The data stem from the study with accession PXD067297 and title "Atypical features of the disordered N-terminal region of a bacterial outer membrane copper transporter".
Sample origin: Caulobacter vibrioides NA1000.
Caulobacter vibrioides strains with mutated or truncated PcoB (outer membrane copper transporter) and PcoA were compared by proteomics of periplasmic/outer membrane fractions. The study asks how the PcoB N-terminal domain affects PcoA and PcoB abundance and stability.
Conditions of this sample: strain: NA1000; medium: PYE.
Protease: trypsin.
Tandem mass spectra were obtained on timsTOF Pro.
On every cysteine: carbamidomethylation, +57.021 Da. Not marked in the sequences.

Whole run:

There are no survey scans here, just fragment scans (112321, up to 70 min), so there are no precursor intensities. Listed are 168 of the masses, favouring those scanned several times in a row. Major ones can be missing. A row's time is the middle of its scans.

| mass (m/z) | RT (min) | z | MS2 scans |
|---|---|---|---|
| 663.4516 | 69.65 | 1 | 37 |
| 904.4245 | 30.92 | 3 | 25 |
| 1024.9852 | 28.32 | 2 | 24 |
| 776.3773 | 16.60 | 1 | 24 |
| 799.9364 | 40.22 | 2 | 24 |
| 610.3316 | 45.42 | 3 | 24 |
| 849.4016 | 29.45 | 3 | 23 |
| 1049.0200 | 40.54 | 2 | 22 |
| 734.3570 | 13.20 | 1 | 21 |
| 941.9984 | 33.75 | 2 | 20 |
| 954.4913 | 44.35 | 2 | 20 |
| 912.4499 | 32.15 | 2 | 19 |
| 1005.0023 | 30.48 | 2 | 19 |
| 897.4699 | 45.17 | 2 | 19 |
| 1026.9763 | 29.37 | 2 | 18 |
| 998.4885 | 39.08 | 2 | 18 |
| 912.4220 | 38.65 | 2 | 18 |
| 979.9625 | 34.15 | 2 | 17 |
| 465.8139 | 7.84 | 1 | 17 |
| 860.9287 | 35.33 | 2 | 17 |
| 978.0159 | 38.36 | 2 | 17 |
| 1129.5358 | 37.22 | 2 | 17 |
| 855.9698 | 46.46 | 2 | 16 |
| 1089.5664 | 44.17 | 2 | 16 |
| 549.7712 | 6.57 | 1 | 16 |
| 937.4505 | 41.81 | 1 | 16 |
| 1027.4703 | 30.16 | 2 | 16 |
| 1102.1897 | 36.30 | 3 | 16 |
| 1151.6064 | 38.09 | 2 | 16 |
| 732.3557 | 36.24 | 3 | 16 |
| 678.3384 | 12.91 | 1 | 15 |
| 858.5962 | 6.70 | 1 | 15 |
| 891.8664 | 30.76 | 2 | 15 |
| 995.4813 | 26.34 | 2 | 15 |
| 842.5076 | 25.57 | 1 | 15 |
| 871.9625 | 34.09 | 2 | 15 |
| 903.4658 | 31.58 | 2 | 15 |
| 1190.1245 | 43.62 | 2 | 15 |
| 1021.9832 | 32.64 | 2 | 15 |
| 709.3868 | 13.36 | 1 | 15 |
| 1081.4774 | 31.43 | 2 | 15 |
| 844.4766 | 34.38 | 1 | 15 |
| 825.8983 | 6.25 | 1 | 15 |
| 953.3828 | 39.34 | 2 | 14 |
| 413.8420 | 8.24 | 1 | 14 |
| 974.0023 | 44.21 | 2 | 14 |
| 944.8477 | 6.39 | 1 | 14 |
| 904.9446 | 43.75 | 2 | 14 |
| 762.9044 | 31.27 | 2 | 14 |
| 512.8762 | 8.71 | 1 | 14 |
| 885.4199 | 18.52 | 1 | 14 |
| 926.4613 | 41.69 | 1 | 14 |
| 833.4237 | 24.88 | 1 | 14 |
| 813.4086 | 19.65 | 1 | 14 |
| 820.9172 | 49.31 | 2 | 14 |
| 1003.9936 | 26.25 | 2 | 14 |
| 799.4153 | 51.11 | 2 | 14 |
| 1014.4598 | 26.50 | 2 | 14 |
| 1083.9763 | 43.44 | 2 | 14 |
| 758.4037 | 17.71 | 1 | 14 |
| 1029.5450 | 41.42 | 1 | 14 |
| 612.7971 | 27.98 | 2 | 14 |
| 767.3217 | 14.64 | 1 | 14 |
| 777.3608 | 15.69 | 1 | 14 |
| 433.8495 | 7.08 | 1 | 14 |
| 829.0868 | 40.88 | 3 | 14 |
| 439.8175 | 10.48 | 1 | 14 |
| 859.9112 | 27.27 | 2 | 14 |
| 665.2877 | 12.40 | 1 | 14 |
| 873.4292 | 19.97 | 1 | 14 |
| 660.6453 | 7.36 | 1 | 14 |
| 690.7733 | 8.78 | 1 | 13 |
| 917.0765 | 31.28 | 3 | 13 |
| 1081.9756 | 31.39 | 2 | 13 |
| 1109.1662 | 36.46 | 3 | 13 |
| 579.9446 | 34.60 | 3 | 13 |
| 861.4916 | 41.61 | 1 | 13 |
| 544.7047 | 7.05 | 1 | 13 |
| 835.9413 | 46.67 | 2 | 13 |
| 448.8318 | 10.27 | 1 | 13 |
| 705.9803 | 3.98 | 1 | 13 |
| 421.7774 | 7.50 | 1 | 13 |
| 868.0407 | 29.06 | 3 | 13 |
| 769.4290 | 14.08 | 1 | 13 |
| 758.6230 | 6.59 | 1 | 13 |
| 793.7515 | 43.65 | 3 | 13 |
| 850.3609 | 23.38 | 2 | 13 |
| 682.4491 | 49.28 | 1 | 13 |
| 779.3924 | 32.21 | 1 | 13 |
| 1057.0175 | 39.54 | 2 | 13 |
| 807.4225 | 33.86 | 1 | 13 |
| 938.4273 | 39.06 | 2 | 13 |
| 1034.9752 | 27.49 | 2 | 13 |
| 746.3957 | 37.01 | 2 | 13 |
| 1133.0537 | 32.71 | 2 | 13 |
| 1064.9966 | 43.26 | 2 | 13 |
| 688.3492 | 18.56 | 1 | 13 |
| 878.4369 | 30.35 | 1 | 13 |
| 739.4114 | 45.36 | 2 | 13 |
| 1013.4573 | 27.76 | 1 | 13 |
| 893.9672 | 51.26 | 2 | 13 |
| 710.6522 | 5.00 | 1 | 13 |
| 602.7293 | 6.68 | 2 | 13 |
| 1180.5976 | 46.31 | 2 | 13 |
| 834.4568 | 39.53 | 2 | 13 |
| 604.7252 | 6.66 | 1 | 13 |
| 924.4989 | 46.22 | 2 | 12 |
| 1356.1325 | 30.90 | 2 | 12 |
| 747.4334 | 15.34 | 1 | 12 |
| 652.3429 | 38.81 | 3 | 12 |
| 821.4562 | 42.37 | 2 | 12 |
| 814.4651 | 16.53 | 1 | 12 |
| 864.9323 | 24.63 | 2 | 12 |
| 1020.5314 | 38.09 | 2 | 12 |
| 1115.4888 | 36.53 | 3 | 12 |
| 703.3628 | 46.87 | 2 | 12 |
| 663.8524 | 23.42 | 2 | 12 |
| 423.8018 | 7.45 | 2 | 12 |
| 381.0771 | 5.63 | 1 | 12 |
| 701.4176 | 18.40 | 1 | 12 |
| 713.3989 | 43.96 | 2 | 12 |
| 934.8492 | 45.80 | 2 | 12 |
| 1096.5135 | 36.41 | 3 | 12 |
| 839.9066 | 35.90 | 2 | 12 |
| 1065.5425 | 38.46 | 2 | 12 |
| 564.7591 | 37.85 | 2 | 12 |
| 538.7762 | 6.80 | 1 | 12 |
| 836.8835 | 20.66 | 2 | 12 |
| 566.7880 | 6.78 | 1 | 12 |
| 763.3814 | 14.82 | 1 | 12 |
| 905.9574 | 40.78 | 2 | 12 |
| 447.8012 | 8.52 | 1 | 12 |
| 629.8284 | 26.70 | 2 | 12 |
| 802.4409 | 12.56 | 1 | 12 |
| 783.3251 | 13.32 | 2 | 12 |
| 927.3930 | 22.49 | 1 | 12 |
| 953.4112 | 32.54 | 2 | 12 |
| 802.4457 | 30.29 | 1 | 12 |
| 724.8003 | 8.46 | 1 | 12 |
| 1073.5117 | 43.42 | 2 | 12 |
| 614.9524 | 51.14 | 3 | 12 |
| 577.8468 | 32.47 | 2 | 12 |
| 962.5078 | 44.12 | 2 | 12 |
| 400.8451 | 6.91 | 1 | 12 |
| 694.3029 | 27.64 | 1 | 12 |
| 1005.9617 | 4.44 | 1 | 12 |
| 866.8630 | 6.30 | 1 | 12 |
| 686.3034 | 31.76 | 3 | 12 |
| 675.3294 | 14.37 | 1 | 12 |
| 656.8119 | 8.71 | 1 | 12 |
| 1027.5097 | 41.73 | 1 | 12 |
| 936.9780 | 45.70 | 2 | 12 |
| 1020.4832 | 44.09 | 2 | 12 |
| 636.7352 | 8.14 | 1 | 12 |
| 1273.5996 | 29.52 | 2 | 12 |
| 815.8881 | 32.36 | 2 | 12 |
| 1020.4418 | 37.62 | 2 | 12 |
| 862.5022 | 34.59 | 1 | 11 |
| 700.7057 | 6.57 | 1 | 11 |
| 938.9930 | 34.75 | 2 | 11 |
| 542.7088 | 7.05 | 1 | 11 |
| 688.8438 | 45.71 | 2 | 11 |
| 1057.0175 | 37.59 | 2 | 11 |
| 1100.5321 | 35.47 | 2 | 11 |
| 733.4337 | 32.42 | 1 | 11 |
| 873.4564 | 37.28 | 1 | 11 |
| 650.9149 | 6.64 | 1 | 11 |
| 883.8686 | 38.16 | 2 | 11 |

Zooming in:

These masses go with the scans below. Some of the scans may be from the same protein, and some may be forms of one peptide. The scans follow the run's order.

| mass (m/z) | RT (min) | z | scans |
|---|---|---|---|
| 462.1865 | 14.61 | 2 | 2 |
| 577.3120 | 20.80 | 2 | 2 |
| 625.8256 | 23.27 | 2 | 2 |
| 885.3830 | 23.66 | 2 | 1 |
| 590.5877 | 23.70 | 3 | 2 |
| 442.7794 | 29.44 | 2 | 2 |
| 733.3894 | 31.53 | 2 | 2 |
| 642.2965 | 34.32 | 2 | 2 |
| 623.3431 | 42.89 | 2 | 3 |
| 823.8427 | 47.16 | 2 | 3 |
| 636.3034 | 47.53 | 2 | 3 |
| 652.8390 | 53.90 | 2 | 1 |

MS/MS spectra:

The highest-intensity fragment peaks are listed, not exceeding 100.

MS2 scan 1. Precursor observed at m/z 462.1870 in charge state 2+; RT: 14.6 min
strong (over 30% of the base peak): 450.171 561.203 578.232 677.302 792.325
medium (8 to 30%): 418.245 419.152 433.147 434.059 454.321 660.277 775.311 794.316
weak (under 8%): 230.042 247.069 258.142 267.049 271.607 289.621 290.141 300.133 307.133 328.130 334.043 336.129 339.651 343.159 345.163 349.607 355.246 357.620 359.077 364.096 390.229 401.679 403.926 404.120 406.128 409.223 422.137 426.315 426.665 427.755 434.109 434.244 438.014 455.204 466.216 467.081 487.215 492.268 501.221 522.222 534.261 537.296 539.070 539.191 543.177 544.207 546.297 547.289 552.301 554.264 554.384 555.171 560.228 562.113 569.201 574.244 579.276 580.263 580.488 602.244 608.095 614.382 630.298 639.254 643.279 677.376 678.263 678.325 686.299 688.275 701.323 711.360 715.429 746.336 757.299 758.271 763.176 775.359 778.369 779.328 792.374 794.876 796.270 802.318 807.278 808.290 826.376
Possible identities:
  MDVQCDR | 99%
Assigned peaks: b2 (247.069) | y4^2 (289.621) | y2 (290.141) | b3-H2O (328.130) | int. DVQ (343.159) | int. QCD (404.120) | y3-NH3 (433.147) | y3 (450.171) | y4-H2O (560.228) | y4-NH3 (561.203) | y4 (578.232) | y5-NH3 (660.277) | y5 (677.302) | y6-NH3 (775.311) | y6 (792.325)

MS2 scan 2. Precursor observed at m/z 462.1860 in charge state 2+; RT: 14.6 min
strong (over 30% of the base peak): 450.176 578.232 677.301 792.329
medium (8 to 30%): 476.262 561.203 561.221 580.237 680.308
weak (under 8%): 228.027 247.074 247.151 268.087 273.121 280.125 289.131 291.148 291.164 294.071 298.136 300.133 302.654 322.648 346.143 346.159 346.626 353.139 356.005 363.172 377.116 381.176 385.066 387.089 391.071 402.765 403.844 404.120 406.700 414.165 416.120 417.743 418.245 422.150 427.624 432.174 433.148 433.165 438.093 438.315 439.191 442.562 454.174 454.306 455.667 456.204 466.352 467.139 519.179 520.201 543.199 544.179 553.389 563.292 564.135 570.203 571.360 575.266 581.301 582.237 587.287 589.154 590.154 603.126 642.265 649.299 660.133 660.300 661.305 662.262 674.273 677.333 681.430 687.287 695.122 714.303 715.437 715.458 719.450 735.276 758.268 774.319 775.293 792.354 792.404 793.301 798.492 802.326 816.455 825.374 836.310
Same precursor as scan 1 and at about the same time. The peaks in common include scan 1's b2, y3, y4, y5 and y6.
Possible identities:
  MDVQCDR | 95%
Assigned peaks: b2 (247.074) | y2-NH3 (273.121) | b3 (346.143) | int. QCD (404.120) | y3-NH3 (433.148) | y3 (450.176) | y4-NH3 (561.203) | y4 (578.232) | y5 (677.301) | y6-H2O (774.319) | y6 (792.329)

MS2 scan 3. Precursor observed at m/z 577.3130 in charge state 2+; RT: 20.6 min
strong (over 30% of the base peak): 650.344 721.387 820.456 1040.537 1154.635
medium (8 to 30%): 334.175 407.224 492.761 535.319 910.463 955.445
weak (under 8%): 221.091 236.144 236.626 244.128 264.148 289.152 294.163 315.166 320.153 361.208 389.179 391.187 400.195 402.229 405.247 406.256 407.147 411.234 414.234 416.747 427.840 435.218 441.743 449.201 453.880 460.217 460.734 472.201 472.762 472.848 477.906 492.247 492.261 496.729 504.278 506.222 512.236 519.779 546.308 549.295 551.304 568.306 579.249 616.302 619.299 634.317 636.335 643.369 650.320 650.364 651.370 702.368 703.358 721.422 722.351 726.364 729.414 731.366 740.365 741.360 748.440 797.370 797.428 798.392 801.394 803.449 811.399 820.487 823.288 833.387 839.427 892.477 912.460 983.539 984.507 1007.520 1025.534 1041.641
Possible identities:
  IGYVADKYPK | 99%
Assigned peaks: int. GY (221.091) | int. DK (244.128) | int. ADK (315.166) | b3 (334.175) | y3 (407.224) | int. VADK (414.234) | int. YVAD (449.201) | y8^2 (492.261) | b5 (504.278) | y4 (535.319) | p-H2O^2 (568.306) | b6 (619.299) | y5 (650.344) | y6 (721.387) | y7 (820.456) | b8 (910.463) | y8 (983.539) | b9 (1007.520) | y9 (1040.537)

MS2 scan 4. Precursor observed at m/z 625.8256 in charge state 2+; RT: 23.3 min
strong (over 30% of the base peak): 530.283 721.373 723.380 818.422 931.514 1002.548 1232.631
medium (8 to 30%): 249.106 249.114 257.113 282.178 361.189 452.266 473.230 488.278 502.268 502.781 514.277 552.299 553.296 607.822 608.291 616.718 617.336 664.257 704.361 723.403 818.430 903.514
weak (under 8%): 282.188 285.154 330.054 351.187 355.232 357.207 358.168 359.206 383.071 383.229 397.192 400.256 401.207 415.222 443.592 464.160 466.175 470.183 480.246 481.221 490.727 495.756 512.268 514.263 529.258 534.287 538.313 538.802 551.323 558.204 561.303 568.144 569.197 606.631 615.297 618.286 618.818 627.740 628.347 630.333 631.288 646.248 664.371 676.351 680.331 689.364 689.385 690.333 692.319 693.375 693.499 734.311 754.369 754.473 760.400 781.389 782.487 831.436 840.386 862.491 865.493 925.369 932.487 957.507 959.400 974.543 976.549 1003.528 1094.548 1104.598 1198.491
Possible identities:
  RHGQEIPLATE | 99%
Assigned peaks: y2 (249.106) | b3 (351.187) | b6^2 (361.189) | int. PLAT (383.229) | b7-NH3^2 (401.207) | y4-H2O (415.222) | y5-H2O (512.268) | y5 (530.283) | b10^2 (552.299) | b5 (608.291) | a6 (693.375) | b6-NH3 (704.361) | b6 (721.373) | b7 (818.430) | a8 (903.514) | b8 (931.514) | y9 (957.507) | b9 (1002.548) | y10 (1094.548)

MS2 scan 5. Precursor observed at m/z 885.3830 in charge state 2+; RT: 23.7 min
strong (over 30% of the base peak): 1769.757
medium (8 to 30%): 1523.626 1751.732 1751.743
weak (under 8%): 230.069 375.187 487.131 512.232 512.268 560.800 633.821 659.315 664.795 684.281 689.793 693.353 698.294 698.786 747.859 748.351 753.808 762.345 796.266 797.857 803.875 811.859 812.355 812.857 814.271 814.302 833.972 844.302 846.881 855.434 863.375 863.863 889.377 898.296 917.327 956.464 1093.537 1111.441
Possible identities:
  CDNDATHTPVFHQVE | 99%
Assigned peaks: y3 (375.187) | b4-H2O (487.131) | y5 (659.315) | b12^2 (698.294) | y13^2 (747.859) | b13-NH3^2 (753.808) | b7-H2O (796.266) | b14^2 (811.859) | b7 (814.271) | y7 (855.434) | b8-NH3 (898.296) | y9 (1093.537) | b10 (1111.441) | b13 (1523.626) | p (1769.757)

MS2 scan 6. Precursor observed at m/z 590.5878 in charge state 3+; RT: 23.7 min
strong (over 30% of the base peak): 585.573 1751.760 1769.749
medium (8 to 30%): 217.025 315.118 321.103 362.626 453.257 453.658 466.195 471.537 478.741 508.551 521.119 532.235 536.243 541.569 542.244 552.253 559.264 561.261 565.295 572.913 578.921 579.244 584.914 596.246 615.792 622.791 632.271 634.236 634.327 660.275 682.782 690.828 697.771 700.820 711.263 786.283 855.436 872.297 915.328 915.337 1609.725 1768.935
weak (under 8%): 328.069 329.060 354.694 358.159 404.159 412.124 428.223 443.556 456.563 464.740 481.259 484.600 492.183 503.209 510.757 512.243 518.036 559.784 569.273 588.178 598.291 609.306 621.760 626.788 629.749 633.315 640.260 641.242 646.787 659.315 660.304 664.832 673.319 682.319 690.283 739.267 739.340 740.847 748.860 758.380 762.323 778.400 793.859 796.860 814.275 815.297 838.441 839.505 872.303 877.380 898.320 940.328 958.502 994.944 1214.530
Same neutral mass as scan 5, at another charge and at about the same time. Shared peaks include scan 5's b7, y5 and y7.
Possible identities:
  CDNDATHTPVFHQVE | 99%
Assigned peaks: y3-NH3 (358.159) | y7^2 (428.223) | y8^2 (478.741) | y4 (512.243) | p-NH3^3 (584.914) | b11^2 (629.749) | y11^2 (633.315) | y5 (659.315) | y12-NH3^2 (682.319) | y12^2 (690.828) | y13-NH3^2 (739.340) | y6 (758.380) | b13^2 (762.323) | a7 (786.283) | y14-NH3^2 (796.860) | b7 (814.275) | y7 (855.436) | b8 (915.328) | y14 (1609.725) | p (1769.749)

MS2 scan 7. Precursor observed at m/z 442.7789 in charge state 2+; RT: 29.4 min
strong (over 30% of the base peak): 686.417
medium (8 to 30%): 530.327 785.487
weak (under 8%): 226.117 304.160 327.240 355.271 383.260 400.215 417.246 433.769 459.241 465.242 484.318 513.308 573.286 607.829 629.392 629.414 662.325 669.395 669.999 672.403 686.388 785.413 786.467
Possible identities:
  VVGVILER | 99%
Assigned peaks: y2 (304.160) | y3-NH3 (400.215) | y3 (417.246) | p-H2O^2 (433.769) | y4-NH3 (513.308) | y4 (530.327) | y5 (629.392) | y6-NH3 (669.395) | y6 (686.417) | y7 (785.487)

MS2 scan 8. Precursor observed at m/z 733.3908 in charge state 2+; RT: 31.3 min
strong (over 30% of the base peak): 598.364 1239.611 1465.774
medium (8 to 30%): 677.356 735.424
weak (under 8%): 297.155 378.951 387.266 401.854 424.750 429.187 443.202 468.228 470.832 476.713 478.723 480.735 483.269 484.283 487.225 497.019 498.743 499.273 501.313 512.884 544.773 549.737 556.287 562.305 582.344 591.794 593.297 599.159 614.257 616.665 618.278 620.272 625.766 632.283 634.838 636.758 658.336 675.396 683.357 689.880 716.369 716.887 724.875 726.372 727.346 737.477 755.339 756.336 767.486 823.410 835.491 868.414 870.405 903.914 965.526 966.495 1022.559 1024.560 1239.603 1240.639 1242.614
Possible identities:
  ILGCGMVHPNVLR | 99%
Assigned peaks: y3 (387.266) | y8^2 (483.269) | y4-NH3 (484.283) | y4 (501.313) | y10^2 (591.794) | y5 (598.364) | b6 (632.283) | p-NH3^2 (724.875) | y6 (735.424) | b8 (868.414) | y8 (965.526) | y9 (1022.559) | y11 (1239.611) | p (1465.774)

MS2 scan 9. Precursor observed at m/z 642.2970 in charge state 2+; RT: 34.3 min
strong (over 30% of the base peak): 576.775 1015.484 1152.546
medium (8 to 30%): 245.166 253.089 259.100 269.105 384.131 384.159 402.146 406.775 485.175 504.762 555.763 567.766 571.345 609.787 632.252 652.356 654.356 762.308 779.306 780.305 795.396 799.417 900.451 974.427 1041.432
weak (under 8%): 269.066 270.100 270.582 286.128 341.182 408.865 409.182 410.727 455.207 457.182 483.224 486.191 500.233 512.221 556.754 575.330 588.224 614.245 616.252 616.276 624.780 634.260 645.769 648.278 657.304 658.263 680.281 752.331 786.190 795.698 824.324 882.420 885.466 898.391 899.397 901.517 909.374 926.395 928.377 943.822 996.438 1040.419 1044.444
Possible identities:
  MHDTFFFNPK | 99%
Assigned peaks: int. HD (253.089) | b2 (269.105) | y3-NH3 (341.182) | b3 (384.131) | a4 (457.182) | b4 (485.175) | y9-H2O^2 (567.766) | y9^2 (576.775) | b5-H2O (614.245) | b5 (632.252) | y5 (652.356) | b6 (779.306) | y6 (799.417) | a7 (898.391) | y7 (900.451) | b7 (926.395) | y8 (1015.484) | b8 (1040.419) | y9 (1152.546)

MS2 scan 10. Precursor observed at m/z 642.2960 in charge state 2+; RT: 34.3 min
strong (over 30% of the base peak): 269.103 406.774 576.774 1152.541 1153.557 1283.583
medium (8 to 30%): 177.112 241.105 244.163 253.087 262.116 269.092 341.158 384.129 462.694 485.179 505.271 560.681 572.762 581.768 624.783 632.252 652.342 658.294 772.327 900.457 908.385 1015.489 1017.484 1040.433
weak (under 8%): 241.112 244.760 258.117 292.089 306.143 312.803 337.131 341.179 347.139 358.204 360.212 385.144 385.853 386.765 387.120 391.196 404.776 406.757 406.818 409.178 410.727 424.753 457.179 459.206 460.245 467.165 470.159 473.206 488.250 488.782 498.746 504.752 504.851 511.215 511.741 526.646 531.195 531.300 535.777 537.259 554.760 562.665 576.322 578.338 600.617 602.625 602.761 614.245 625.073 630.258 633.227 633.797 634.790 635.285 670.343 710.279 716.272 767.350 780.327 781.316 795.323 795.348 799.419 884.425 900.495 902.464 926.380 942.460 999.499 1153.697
The same precursor as scan 9 and at about the same time. The peaks in common include that scan's b7, b8, y5, y6, y7, y8, y9 and y9^2.
Possible identities:
  MHDTFFFNPK | 99%
Assigned peaks: a2 (241.112) | y2 (244.163) | b2 (269.103) | y3-NH3 (341.179) | y3 (358.204) | b3 (384.129) | b4-H2O (467.165) | b4 (485.179) | y4-NH3 (488.250) | y4 (505.271) | int. DTFF (511.215) | y9^2 (576.774) | b5-H2O (614.245) | b5 (632.252) | y5 (652.342) | y6 (799.419) | y7 (900.457) | b7-H2O (908.385) | b7 (926.380) | y8 (1015.489) | b8 (1040.433) | y9 (1152.541) | p (1283.583)

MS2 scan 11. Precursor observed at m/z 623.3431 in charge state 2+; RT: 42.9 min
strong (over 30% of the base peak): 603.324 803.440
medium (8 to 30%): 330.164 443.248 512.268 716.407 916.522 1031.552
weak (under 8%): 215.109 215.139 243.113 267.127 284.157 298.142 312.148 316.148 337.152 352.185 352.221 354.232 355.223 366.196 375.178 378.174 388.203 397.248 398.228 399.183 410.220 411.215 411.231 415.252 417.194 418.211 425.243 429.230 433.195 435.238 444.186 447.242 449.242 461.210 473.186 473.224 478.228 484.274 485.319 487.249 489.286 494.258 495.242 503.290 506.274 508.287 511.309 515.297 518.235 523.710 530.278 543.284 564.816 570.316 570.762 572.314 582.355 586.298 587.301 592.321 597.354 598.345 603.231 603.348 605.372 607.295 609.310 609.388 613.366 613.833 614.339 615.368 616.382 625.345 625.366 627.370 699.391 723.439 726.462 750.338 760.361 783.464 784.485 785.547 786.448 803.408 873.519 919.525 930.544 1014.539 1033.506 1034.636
Possible identities:
  TLDLSLPAPYR | 99%
Assigned peaks: b2 (215.139) | int. DLS-H2O (298.142) | int. DLS (316.148) | b3 (330.164) | a4 (415.252) | y3-NH3 (418.211) | b4-H2O (425.243) | y3 (435.238) | b4 (443.248) | y4 (506.274) | b5-H2O (512.268) | b5 (530.278) | y5-NH3 (586.298) | y5 (603.324) | p-H2O^2 (614.339) | y6-NH3 (699.391) | y6 (716.407) | y7 (803.440) | y8 (916.522) | y9 (1031.552)

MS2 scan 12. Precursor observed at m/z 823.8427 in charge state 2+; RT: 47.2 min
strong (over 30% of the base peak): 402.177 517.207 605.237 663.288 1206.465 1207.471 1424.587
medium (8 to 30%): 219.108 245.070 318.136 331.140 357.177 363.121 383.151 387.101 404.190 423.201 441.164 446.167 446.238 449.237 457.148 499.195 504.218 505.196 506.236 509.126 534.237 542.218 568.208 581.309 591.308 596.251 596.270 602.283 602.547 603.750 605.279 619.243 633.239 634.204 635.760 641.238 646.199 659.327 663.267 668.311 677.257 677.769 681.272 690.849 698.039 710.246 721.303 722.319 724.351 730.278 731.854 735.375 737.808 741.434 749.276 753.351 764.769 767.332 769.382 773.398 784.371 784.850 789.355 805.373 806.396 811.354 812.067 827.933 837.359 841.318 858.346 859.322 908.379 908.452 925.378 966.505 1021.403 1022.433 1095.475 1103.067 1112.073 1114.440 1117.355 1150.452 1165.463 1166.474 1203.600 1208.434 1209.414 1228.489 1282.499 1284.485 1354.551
Possible identities:
  ACGIDPDEYQGFAFG | 55%
Assigned peaks: b4 (402.177) | y4-H2O (423.201) | b5-H2O (499.195) | b5 (517.207) | b6-H2O (596.251) | y7 (789.355) | b8 (858.346) | b9 (1021.403) | b11 (1206.465) | b11 iso1 (1207.471) | y11-NH3 (1228.489) | b13 (1424.587)

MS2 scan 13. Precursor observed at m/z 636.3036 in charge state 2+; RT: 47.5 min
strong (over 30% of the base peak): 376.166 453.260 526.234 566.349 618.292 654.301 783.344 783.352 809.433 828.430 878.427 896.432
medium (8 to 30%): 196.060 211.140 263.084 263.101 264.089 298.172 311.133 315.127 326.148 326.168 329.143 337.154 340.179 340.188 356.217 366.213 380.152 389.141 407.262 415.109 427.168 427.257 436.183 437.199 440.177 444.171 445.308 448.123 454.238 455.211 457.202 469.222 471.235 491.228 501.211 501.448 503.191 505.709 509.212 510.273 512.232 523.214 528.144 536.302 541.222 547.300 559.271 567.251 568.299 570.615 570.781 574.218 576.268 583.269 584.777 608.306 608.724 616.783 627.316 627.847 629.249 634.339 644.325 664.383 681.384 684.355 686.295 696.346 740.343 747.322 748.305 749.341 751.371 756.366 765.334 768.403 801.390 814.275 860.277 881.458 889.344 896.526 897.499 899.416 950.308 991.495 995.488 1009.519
Possible identities:
  EAQDPIELLDE | 99%
Assigned peaks: y2 (263.084) | b3-H2O (311.133) | int. AQD (315.127) | int. DPI (326.168) | b3 (329.143) | int. IEL (356.217) | y3 (376.166) | b4 (444.171) | int. DPIE (455.211) | y4-H2O (471.235) | b5-H2O (523.214) | b5 (541.222) | int. PIELL (566.349) | y5 (618.292) | b6 (654.301) | b7-H2O (765.334) | b7 (783.352) | y7 (828.430) | b8-H2O (878.427) | b8 (896.432) | b9-H2O (991.495) | b9 (1009.519)

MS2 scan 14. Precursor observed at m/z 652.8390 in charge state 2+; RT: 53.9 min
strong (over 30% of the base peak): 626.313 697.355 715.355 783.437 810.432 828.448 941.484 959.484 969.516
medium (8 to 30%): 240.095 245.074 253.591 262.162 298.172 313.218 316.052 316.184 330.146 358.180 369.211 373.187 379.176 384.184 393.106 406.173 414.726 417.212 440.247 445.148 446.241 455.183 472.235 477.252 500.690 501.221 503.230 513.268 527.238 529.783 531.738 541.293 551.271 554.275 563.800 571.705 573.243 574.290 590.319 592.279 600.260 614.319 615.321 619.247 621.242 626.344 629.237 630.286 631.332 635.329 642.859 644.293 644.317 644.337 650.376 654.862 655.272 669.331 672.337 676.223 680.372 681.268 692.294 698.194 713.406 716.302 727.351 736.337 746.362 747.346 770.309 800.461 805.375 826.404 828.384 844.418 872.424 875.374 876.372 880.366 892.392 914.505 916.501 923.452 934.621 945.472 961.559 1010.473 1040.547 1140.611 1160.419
Possible identities:
  TLTAADAAIMVLD | 80%
Assigned peaks: b3-H2O (298.172) | b3 (316.184) | b4-H2O (369.211) | b5-H2O (440.247) | y5 (590.319) | b7-H2O (626.313) | b7 (644.317) | p-NH3^2 (644.337) | b8-H2O (697.355) | b8 (715.355) | b9-H2O (810.432) | b9 (828.448) | b10-H2O (941.484) | b10 (959.484) | b11-H2O (1040.547)

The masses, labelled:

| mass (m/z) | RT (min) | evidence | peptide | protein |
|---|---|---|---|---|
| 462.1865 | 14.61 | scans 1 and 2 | MDVQCDR | pheS |
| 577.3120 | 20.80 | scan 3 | IGYVADKYPK | prfC |
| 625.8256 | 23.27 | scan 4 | RHGQEIPLATE | glk |
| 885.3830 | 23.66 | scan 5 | CDNDATHTPVFHQVE | pheS |
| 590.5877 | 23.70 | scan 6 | CDNDATHTPVFHQVE | pheS |
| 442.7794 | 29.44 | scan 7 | VVGVILER | ihfB |
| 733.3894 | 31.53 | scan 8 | ILGCGMVHPNVLR | pheS |
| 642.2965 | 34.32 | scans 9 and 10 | MHDTFFFNPK | pheS |
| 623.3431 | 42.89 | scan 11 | TLDLSLPAPYR | pheS |
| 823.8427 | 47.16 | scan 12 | ACGIDPDEYQGFAFG (uncertain) | pheS, if the peptide is right |
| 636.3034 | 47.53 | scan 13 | EAQDPIELLDE | prfC |
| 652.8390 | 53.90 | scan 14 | TLTAADAAIMVLD (uncertain) | prfC, if the peptide is right |

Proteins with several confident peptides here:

- Scans 1, 2, 5, 6, 8, 9, 10 and 11: 5 peptides of Phenylalanine--tRNA ligase alpha subunit (pheS, B8H307). These scans cover residues 91-101, 154-163, 201-215, 263-269 and 285-297 of its 357 residues. Scan 12 may belong here too.
- Scans 3 and 13: 2 peptides of Peptide chain release factor 3 (prfC, A0A0H3C769). These scans cover residues 146-156 and 515-524 of its 534 residues. Scan 14 may belong here too.